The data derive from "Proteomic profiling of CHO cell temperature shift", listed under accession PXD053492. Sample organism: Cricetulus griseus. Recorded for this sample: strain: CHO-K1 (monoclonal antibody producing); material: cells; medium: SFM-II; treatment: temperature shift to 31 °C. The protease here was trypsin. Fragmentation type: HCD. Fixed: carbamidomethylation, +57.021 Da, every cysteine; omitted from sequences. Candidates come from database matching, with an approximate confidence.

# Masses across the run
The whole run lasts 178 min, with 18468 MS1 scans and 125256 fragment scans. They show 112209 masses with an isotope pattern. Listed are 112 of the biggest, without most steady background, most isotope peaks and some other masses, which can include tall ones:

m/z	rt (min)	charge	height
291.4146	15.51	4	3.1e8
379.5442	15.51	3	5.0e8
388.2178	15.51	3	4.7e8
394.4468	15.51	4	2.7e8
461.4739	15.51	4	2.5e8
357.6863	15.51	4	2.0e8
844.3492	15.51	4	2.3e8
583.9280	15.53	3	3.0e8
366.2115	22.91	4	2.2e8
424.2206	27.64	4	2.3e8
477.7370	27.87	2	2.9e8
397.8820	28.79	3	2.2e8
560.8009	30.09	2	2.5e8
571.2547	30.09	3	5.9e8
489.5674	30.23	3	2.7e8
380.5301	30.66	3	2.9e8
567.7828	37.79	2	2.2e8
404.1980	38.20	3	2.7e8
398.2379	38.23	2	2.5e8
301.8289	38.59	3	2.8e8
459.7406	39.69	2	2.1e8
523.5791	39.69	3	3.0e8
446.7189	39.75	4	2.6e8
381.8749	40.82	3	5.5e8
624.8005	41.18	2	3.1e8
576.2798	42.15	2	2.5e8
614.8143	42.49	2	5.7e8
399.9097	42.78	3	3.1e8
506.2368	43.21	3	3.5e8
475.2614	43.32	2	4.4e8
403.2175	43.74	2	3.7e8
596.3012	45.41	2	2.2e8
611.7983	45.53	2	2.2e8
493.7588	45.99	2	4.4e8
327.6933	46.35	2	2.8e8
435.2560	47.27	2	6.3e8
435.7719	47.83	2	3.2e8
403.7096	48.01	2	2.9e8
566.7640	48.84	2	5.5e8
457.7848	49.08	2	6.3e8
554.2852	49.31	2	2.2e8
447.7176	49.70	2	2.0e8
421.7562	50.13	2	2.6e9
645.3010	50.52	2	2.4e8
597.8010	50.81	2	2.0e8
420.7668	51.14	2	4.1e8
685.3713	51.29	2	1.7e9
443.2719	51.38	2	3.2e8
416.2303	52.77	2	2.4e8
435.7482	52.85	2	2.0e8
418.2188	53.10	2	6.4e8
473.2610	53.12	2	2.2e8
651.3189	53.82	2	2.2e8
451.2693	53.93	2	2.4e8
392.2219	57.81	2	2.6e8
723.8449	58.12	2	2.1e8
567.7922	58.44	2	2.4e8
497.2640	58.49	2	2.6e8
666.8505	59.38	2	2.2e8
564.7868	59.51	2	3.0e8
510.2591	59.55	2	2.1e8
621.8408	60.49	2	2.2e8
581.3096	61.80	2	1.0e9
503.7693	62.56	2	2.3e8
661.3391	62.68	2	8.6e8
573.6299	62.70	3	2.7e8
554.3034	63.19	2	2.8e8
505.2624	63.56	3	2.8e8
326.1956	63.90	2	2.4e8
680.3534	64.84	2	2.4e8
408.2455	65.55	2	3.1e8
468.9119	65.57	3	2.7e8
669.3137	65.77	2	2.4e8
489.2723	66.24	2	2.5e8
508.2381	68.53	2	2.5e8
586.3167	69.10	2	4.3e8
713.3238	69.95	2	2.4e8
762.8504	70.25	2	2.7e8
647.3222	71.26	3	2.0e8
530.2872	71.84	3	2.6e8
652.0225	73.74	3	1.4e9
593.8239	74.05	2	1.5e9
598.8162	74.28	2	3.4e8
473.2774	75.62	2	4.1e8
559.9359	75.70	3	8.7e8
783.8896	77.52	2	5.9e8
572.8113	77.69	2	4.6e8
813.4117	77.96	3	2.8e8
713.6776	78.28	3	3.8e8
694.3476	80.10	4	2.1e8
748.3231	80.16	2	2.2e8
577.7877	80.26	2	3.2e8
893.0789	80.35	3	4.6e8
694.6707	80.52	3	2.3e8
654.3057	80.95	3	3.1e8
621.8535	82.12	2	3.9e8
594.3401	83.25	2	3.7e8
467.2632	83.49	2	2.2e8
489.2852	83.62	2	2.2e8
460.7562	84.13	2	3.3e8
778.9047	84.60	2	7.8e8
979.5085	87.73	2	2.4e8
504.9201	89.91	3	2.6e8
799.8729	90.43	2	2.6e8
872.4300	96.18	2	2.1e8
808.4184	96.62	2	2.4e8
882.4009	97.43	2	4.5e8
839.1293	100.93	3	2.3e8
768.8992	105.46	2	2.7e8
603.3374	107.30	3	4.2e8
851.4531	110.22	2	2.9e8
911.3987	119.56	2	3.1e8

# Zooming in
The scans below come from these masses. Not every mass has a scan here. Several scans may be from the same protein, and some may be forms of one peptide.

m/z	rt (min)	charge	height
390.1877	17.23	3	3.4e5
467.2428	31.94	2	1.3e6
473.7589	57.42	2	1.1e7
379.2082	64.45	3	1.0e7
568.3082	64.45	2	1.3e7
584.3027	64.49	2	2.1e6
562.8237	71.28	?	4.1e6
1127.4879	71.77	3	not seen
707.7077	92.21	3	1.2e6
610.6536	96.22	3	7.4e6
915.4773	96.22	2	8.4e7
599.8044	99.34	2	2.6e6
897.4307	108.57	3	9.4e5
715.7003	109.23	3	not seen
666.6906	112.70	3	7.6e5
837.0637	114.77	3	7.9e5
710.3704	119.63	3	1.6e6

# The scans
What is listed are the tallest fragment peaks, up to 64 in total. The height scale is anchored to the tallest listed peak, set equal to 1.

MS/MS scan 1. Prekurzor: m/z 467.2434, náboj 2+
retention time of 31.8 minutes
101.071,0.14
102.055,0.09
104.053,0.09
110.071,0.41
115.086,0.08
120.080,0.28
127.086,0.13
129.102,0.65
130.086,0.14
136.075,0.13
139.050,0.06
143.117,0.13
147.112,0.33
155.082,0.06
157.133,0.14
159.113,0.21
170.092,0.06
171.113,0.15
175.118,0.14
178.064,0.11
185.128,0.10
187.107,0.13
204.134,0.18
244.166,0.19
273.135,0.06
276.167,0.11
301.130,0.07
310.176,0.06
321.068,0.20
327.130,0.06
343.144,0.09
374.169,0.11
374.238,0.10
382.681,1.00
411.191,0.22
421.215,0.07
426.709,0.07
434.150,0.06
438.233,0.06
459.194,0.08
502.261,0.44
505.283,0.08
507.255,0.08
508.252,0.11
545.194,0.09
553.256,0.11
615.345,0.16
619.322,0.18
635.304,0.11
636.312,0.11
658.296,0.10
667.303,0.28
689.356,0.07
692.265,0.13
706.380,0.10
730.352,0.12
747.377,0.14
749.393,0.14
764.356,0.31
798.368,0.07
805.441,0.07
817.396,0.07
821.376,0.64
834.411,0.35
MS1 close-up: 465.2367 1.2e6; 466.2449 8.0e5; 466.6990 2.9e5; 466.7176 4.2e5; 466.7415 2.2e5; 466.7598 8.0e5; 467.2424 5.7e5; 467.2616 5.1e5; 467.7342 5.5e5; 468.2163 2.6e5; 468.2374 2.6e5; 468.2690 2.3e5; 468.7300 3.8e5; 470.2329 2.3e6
Ranked matches:
- VSQNMGIGK - very high
From: Dihydrofolate reductase (DHFR, Q2MH30)
Matched peaks:
101.071	imm. Q
104.053	imm. M
129.102	y1-H2O
130.086	y1-NH3
147.112	y1
159.113	a2
187.107	b2
204.134	y2
374.238	y4
505.283	y5
619.322	y6
730.352	b7
747.377	y7
834.411	y8

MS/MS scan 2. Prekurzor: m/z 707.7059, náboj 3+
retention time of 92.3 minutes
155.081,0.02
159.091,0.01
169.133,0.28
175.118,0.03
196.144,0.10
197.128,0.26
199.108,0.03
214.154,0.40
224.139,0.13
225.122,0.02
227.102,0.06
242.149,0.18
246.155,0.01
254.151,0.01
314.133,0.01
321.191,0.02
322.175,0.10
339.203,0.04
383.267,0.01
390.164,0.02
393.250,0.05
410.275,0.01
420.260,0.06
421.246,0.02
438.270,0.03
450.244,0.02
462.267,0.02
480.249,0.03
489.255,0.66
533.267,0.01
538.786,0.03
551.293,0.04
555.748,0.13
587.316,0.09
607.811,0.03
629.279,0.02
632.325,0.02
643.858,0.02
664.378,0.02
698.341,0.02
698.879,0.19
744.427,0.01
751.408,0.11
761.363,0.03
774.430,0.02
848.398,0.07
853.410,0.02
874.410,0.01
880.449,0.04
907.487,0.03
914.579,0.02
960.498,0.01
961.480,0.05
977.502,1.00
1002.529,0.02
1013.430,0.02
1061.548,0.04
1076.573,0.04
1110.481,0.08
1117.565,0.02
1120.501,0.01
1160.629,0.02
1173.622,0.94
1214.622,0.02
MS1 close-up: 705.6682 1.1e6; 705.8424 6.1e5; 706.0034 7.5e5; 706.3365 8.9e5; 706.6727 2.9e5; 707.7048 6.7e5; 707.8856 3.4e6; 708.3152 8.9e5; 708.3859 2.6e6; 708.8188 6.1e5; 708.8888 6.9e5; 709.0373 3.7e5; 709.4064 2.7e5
Ranked matches:
- YKLLPEYPGVLSEVQEEK - high
From: Dihydrofolate reductase (DHFR, Q2MH30)
Matched peaks:
607.811	y11 2+
632.325	y5
744.427	b6
761.363	y6
848.398	y7
907.487	b7
961.480	y8
1061.548	b9
1117.565	y10
1160.629	b10
1214.622	y11
Looks chimeric with: QLPVPESITGFAR (2+, m/z 707.88): y1 175.118, b2 242.149, y2 246.155, b3 339.203, b4 438.270, y4 450.244, y5 551.293, y6 664.378, y7 751.408, y8 880.449, y9 977.502, y10 1076.573, y11 1173.622

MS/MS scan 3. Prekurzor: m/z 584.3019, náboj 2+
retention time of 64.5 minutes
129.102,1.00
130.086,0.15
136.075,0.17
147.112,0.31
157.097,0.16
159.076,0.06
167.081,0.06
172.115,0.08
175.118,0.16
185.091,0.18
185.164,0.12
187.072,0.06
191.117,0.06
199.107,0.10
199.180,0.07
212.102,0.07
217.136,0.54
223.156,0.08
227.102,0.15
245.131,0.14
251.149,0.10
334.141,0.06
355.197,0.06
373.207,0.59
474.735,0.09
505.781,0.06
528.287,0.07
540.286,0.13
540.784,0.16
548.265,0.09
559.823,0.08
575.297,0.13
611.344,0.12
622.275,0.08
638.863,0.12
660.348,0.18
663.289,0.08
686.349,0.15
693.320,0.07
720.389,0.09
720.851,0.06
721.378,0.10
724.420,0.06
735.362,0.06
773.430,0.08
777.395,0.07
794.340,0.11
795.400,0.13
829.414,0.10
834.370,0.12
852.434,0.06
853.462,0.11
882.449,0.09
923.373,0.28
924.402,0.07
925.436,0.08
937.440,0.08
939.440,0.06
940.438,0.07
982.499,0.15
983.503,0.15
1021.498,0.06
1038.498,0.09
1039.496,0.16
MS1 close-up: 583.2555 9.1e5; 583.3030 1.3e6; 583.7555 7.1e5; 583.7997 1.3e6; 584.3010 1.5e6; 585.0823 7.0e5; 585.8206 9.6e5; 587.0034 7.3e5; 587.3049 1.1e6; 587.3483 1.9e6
Ranked matches:
- KTW[Dioxidation]FSIPEK - high
From: Dihydrofolate reductase (DHFR, Q2MH30)
Matched peaks:
129.102	y1-H2O
130.086	y1-NH3
147.112	y1
355.197	y3-H2O
373.207	y3
575.297	precursor-H2O 2+
720.389	y6
777.395	b6-H2O
795.400	b6
1021.498	b8
1039.496	y8

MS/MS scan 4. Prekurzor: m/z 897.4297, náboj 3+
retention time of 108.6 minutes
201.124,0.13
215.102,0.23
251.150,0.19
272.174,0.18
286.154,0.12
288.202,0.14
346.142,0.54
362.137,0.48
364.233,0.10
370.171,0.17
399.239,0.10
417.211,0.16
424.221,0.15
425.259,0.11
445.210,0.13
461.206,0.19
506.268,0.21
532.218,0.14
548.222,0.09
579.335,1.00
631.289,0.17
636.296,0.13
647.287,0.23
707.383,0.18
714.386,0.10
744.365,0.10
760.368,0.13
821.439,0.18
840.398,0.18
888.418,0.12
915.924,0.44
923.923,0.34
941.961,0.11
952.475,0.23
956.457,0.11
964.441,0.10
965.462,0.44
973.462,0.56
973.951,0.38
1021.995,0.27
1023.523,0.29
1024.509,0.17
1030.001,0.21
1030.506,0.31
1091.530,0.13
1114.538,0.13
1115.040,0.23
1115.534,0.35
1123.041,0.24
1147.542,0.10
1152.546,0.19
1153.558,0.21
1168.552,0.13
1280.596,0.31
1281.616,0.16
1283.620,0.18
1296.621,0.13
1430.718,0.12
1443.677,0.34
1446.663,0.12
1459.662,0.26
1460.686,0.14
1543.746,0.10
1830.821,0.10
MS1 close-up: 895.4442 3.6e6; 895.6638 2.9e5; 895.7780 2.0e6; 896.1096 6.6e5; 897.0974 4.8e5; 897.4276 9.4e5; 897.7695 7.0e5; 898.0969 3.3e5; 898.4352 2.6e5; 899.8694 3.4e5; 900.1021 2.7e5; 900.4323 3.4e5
Ranked matches: no reliable match

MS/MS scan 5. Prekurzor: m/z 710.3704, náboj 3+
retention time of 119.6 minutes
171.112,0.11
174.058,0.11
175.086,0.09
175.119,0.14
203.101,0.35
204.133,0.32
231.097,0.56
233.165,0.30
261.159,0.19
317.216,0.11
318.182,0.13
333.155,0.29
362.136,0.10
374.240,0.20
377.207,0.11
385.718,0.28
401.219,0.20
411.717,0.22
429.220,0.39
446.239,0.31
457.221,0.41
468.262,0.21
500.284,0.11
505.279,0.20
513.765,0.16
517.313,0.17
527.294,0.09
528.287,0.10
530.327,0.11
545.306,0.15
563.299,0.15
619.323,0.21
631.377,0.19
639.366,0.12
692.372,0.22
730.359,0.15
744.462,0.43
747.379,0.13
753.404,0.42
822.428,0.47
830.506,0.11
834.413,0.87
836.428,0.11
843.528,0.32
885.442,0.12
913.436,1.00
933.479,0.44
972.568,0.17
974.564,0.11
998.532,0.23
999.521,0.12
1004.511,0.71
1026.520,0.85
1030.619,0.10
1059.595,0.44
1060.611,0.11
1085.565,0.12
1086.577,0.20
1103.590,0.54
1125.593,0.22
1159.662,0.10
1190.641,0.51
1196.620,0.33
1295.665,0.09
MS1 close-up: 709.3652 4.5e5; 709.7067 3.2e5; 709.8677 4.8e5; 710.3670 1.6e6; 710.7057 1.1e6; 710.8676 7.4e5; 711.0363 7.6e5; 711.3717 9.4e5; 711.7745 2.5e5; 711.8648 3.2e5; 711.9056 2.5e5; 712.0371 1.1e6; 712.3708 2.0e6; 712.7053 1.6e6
Compared with scan 1, this peptide measures about 1195.62 Da heavier. Recurring here: scan 1's y2, y4, y5, y6, y7 and y8.
Ranked matches:
- [Acetyl]-MVRPLNCIVAVSQNMGIGK - very high
From: Dihydrofolate reductase (DHFR, Q2MH30)
Matched peaks:
171.112	internal VA
174.058	b1
204.133	y2
317.216	y3
374.240	y4
377.207	b6 2+
429.220	b3
457.221	b7 2+
505.279	y5
513.765	b8 2+
563.299	b9 2+
619.323	y6
639.366	b5
730.359	y7-NH3
747.379	y7
753.404	b6
834.413	y8
885.442	a7
913.436	b7
933.479	y9
998.532	a8
1004.511	y10
1026.520	b8
1085.565	y11-H2O
1103.590	y11
1125.593	b9
1196.620	b10

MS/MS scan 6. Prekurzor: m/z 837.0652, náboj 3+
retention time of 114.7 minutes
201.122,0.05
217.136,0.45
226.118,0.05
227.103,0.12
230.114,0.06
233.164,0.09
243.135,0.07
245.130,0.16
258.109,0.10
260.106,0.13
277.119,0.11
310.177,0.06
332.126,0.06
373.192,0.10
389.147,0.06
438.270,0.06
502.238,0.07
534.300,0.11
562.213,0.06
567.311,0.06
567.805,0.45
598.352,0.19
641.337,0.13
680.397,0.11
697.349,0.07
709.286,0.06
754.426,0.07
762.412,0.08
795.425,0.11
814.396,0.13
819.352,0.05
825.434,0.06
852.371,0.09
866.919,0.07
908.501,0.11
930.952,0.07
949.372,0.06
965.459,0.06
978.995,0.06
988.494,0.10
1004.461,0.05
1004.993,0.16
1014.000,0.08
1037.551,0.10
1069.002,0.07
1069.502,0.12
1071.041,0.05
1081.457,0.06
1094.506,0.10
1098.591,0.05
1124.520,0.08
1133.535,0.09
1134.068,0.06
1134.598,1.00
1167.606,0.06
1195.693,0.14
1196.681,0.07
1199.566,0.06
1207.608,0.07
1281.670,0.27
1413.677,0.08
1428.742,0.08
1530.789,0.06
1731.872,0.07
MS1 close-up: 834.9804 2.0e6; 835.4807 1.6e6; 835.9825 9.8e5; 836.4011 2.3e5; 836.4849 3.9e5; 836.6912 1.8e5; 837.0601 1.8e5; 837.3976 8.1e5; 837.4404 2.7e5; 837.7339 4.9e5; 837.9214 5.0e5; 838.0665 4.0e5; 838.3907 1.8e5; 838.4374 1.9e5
Ranked matches:
- IMQEFESDTFFPEIDLEKYK - very high
From: Dihydrofolate reductase (DHFR, Q2MH30)
Matched peaks:
217.136	a2
227.103	internal PE
230.114	internal QE-CO
243.135	internal EI
245.130	b2
258.109	internal QE
260.106	internal MQ
277.119	internal EF
310.177	y2
373.192	b3
389.147	internal MQE
438.270	y3
502.238	b4
567.311	y4
567.805	y9 2+
641.337	y10 2+
680.397	y5
795.425	y6
814.396	y13-NH3 2+
908.501	y7
930.952	y15 2+
1037.551	y8
1069.002	y17 2+
1069.502	y17 2+ M+1
1081.457	b9
1124.520	y18-NH3 2+
1134.598	y9
1281.670	y10
1428.742	y11
1731.872	y14

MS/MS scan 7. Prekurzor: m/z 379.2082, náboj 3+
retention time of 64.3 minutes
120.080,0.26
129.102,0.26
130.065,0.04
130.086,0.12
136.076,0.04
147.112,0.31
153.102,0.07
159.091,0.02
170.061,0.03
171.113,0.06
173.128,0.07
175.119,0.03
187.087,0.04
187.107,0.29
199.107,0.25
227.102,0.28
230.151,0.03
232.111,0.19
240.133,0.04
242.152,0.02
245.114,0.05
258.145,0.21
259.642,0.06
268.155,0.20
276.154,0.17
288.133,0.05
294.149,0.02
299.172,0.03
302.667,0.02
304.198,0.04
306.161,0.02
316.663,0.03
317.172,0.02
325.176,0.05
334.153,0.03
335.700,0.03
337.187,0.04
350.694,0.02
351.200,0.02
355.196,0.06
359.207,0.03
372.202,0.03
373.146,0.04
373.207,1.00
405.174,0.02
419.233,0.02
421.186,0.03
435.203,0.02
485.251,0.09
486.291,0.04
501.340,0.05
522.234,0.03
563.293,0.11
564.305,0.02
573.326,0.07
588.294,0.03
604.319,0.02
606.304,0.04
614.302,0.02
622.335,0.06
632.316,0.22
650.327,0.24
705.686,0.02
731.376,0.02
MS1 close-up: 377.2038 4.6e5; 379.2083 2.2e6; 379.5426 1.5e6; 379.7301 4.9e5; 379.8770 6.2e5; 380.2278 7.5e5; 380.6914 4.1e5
Ranked matches:
- KTWFSIPEK - very high
From: Dihydrofolate reductase (DHFR, Q2MH30)
Matched peaks:
120.080	imm. F
129.102	y1-H2O
130.086	y1-NH3
147.112	y1
159.091	imm. W
187.107	y3 2+
199.107	internal PE-CO
227.102	internal PE
230.151	b2
258.145	y2-H2O
276.154	y2
288.133	internal TW
306.161	internal WF-CO
316.663	b5-H2O 2+
334.153	internal WF
355.196	y3-H2O
373.207	y3
421.186	internal WFS
435.203	internal TWF
486.291	y4
522.234	internal TWFS
563.293	b4
573.326	y5
622.335	a5
632.316	b5-H2O
650.327	b5

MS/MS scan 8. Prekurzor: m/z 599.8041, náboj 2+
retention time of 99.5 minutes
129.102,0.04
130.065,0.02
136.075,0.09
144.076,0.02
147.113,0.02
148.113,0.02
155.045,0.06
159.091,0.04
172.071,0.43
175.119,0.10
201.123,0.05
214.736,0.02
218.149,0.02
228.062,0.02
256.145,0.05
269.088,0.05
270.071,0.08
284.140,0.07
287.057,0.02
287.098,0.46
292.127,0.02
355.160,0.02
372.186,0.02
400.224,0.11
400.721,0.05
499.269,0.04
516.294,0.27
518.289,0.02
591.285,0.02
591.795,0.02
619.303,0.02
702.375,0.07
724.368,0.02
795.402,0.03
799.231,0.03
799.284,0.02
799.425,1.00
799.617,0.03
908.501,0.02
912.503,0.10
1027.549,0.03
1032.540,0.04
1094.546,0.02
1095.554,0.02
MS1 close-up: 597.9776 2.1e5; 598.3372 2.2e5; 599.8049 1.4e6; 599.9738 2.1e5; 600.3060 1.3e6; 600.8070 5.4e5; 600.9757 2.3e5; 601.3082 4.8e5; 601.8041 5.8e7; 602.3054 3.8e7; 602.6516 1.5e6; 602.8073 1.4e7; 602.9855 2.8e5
Ranked matches:
- NGDLPWPMLR - very high
From: Dihydrofolate reductase (DHFR, Q2MH30)
Matched peaks:
144.076	a2
155.045	b2-NH3
159.091	imm. W
172.071	b2
175.119	y1
256.145	internal PW-CO
269.088	b3-H2O
270.071	b3-NH3
284.140	internal PW
287.098	b3
499.269	y4-NH3
516.294	y4
591.285	precursor-NH3 2+
702.375	y5
799.425	y6
912.503	y7
1027.549	y8

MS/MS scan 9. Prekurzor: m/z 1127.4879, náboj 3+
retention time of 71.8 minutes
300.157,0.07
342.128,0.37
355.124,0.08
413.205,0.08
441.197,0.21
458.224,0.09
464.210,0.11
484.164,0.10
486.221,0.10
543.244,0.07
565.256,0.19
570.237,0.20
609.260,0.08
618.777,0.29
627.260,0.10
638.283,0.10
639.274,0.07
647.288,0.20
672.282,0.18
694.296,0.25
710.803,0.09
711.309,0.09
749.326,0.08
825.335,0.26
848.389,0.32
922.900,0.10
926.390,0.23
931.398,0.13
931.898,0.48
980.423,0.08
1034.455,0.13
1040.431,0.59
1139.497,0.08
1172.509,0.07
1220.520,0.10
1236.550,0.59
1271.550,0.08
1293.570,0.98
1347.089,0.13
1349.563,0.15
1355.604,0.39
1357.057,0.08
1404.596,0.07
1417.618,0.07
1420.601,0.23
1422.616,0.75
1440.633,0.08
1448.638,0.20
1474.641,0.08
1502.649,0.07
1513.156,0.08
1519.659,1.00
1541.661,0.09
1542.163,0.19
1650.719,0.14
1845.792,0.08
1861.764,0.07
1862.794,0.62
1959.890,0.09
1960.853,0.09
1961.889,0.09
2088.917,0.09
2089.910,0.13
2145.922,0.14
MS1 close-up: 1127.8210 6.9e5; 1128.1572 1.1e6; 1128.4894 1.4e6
Ranked matches:
- AVEGEGEPAAEHNEVPDEVEGP[Oxidation]VN[Ammonia-loss]TMETSSDR - very low
From: A-kinase anchor protein 8 (H671_5g15142, A0A061HZM1), if the peptide is right
Matched peaks:
300.157	b3
342.128	internal PDE
441.197	internal EVPD
458.224	a5
464.210	y4
486.221	b5
543.244	b6
565.256	y5
609.260	y11-H2O 2+
627.260	internal PDEVEG
672.282	b7
694.296	y6
710.803	b14 2+
711.309	y13 2+
825.335	y7
926.390	y8
931.398	y17 2+
980.423	b19 2+
1420.601	b14
1502.649	b29 2+
1519.659	b15
1861.764	y17
1959.890	b19
1960.853	y18
2088.917	b20
2089.910	y19
2145.922	b21

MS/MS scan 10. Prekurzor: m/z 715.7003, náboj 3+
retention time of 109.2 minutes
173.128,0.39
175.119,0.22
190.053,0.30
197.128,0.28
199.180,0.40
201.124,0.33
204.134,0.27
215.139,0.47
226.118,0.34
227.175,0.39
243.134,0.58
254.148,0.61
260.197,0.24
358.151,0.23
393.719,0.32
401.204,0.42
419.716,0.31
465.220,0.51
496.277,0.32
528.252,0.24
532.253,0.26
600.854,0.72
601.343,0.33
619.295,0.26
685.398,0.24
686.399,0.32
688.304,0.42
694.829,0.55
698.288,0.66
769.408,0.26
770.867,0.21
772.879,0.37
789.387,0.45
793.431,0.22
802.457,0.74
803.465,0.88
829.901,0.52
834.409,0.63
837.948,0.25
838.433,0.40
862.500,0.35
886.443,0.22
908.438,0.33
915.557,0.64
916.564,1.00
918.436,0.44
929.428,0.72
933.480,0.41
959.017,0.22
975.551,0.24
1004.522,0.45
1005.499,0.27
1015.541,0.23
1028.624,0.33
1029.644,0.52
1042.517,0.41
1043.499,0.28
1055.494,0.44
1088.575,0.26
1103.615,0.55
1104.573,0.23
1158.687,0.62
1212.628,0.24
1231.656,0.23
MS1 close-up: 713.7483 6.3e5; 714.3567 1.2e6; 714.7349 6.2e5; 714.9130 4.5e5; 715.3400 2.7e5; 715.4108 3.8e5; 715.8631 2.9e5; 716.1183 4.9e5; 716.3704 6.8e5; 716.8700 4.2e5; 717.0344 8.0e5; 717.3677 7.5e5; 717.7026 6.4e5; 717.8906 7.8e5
Compared with scan 5, this peptide measures about 15.99 Da heavier. The peaks in common include that scan's y2, y8, y9 and y10. Moved by the same mass, divided by the ion's charge: scan 5's b1 to 190.053, b6 to 769.408, b7 to 929.428, b7 2+ to 465.220, b8 to 1042.517.
Ranked matches:
- [Acetyl]-M[Oxidation]VRPLNCIVAVSQNMGIGK - very high
From: Dihydrofolate reductase (DHFR, Q2MH30)
Matched peaks:
190.053	b1
204.134	y2
465.220	b7 2+
769.408	b6
834.409	y8
886.443	b15 2+
929.428	b7
933.480	y9
1004.522	y10
1042.517	b8
1212.628	b10
Looks chimeric with: LSDSTLKETLLNGVGYLHEGLSPMER (4+, m/z 715.62): y1 175.119, b2 201.124, y4 532.253, y7 789.387, y8 918.436, y9 1055.494

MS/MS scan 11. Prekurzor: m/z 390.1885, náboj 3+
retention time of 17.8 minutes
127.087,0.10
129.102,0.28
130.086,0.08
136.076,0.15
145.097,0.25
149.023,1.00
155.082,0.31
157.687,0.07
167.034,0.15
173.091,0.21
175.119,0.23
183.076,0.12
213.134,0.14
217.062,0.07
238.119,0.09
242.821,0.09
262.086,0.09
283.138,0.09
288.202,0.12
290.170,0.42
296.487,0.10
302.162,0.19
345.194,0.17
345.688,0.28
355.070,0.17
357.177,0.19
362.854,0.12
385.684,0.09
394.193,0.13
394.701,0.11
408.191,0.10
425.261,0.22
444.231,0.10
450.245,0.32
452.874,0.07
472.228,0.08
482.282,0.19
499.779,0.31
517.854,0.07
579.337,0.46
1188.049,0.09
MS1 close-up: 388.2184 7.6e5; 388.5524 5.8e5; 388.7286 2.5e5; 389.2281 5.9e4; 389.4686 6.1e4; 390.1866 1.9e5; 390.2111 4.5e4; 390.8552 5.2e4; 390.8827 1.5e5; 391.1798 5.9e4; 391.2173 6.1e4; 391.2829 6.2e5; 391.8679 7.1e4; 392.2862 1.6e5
Ranked matches:
- EAM[Oxidation]NQPGHLR - very high
From: Dihydrofolate reductase (DHFR, Q2MH30)
Matched peaks:
173.091	a2
175.119	y1
183.076	b2-H2O
213.134	y3 2+
283.138	internal QPG
288.202	y2
290.170	y5 2+
345.688	y6-NH3 2+
425.261	y3
482.282	y4
579.337	y5

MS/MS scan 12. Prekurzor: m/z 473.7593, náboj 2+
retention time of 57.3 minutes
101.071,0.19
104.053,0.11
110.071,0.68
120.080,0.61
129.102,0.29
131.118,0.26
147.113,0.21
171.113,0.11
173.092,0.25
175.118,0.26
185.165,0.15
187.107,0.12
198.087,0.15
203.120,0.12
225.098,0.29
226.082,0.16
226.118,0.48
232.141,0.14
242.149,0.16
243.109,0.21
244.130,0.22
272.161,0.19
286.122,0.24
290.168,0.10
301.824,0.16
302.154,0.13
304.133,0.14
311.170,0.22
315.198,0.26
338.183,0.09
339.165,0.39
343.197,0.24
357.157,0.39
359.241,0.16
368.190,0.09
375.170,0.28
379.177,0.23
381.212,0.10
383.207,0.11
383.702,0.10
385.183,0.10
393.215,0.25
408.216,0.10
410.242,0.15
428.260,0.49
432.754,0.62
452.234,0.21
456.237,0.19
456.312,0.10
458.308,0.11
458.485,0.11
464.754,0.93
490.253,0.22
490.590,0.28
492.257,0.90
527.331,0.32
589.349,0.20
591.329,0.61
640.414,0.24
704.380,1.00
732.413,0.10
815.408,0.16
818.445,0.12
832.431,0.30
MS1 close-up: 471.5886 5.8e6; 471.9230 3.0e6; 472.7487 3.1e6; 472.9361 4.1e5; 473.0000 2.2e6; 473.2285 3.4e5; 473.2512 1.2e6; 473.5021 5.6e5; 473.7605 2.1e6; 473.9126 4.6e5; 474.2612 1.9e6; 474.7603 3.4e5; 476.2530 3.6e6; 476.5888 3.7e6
Ranked matches:
- QNLVIM[Oxidation]GR - very high
From: Dihydrofolate reductase (DHFR, Q2MH30)
Matched peaks:
101.071	a1
104.053	imm. M
175.118	y1
225.098	b2-H2O
226.082	b2-NH3
232.141	y2
243.109	b2
338.183	b3-H2O
339.165	b3-NH3
379.177	y3
428.260	y4-CH4SO
464.754	precursor-H2O 2+
492.257	y4
527.331	y5-CH4SO
591.329	y5
640.414	y6-CH4SO
818.445	y7

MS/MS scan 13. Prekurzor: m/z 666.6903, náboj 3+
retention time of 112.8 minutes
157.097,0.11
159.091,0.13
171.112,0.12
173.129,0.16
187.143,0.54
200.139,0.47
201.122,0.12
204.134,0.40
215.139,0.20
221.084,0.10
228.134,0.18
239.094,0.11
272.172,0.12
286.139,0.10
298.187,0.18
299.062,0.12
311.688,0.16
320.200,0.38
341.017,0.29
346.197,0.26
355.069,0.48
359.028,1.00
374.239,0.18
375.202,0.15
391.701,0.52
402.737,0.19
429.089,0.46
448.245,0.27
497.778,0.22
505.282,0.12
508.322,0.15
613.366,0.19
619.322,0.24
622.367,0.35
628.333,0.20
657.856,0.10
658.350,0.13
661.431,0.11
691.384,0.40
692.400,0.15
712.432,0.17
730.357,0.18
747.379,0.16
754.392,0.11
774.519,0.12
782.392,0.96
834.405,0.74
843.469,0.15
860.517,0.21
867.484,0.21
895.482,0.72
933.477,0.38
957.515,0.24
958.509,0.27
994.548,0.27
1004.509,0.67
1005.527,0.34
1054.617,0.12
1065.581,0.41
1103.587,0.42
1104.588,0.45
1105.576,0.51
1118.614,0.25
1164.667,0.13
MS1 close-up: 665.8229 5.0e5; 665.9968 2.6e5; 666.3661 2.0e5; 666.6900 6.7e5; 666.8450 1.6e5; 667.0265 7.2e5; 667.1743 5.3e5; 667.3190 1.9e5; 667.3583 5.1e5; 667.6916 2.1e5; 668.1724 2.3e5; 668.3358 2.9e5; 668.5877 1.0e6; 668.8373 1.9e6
Relative to scan 5, the neutral mass is about 131.04 Da lighter. Recurring here: scan 5's y4, y5, y6, y7, y8, y9, y10 and y11. Shifted by that mass, divided by the ion's charge: that scan's b3 to 298.187 (b2 here), b5 to 508.322 (b4 here), b6 to 622.367 (b5 here), b6 2+ to 311.688 (b5 2+ here), b7 to 782.392 (b6 here).
Ranked matches:
- [Acetyl]-VRPLNCIVAVSQNMGIGK - very high
From: Dihydrofolate reductase (DHFR, Q2MH30)
Matched peaks:
171.112	internal VA
204.134	y2
298.187	b2
311.688	b5 2+
374.239	y4
391.701	b6 2+
448.245	b7 2+
497.778	b8 2+
505.282	y5
508.322	b4
619.322	y6
622.367	b5
730.357	y7-NH3
747.379	y7
782.392	b6
834.405	y8
867.484	a7
895.482	b7
933.477	y9
994.548	b8
1004.509	y10
1065.581	b9
1103.587	y11
1164.667	b10
Looks chimeric with: NLFNMVVEIPR (2+, m/z 666.36): b2 228.134, y2 272.172, b3 375.202, y5 613.366, y6 712.432, y7 843.469, y8 957.515, y9 1104.588

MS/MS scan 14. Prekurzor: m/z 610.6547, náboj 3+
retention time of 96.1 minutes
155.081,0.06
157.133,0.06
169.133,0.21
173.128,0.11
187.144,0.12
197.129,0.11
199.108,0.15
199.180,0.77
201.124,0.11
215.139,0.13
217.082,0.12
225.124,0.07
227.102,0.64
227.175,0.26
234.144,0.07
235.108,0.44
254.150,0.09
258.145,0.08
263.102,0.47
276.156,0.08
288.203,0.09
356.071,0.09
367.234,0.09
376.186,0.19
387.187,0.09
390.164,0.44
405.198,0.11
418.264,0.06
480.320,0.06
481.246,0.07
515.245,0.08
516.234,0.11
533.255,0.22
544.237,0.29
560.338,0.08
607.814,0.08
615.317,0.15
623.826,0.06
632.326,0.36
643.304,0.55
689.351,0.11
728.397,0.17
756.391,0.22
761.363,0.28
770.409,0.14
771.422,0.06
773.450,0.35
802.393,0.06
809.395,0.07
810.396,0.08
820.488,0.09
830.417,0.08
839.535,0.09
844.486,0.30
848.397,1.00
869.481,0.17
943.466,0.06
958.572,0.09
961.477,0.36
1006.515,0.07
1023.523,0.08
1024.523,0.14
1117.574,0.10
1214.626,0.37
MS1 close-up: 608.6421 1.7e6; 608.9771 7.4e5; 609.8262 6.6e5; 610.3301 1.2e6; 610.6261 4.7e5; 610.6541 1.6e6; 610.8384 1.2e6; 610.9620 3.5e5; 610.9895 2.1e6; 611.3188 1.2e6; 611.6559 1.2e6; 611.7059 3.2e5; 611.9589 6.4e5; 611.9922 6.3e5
Relative to scan 2, this peptide measures about 291.15 Da lighter. Shared peaks include that scan's y5, y6, y7, y8, y10, y11 and y11 2+. Moved by the same mass: scan 2's b9 to 770.409 (b7 here), b10 to 869.481 (b8 here).
Ranked matches:
- LLPEYPGVLSEVQEEK - very high
From: Dihydrofolate reductase (DHFR, Q2MH30)
Matched peaks:
155.081	internal PG
173.128	internal LS-CO
199.108	internal PE-CO
199.180	a2
201.124	internal LS
217.082	internal SE
227.102	internal PE
227.175	b2
254.150	internal PGV
258.145	y2-H2O
276.156	y2
367.234	internal PGVL
387.187	y3-H2O
390.164	internal PEY
405.198	y3
481.246	y8 2+
515.245	y4-H2O
516.234	y4-NH3
533.255	y4
544.237	internal PEYPG
607.814	y11 2+
632.326	y5
643.304	internal PEYPGV
689.351	y12 2+
761.363	y6
770.409	b7
802.393	y14 2+
848.397	y7
869.481	b8
943.466	y8-H2O
961.477	y8
1117.574	y10
1214.626	y11
Looks chimeric with: DFLAGGVAAAISK (2+, m/z 610.34): y2 234.144, b2 263.102, b3 376.186, y4 418.264, y6 560.338, y9 773.450, y10 844.486

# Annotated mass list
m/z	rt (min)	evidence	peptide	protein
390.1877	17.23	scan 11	EAM[Oxidation]NQPGHLR	DHFR
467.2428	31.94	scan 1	VSQNMGIGK	DHFR
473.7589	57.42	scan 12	QNLVIM[Oxidation]GR	DHFR
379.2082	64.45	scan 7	KTWFSIPEK	DHFR
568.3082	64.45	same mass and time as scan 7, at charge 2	KTWFSIPEK	DHFR
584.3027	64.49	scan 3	KTW[Dioxidation]FSIPEK	DHFR
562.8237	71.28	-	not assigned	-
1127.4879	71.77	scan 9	AVEGEGEPAAEHNEVPDEVEGP[Oxidation]VN[Ammonia-loss]TMETSSDR (only a guess)	A-kinase anchor protein 8 (A0A061HZM1), if the peptide is right
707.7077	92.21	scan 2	YKLLPEYPGVLSEVQEEK	DHFR
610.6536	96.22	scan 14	LLPEYPGVLSEVQEEK	DHFR
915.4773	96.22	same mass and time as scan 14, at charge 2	LLPEYPGVLSEVQEEK	DHFR
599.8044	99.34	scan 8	NGDLPWPMLR	DHFR
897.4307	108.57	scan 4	not assigned	-
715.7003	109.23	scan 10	[Acetyl]-M[Oxidation]VRPLNCIVAVSQNMGIGK	DHFR
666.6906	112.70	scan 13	[Acetyl]-VRPLNCIVAVSQNMGIGK	DHFR
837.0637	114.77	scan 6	IMQEFESDTFFPEIDLEKYK	DHFR
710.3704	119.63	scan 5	[Acetyl]-MVRPLNCIVAVSQNMGIGK	DHFR

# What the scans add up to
- Scans 1, 2, 3, 5, 6, 7, 8, 10, 11, 12, 13 and 14: 10 peptides of Dihydrofolate reductase (DHFR, Q2MH30). These scans cover residues 1-29, 48-64, 124-133 and 139-174 of its 187 residues.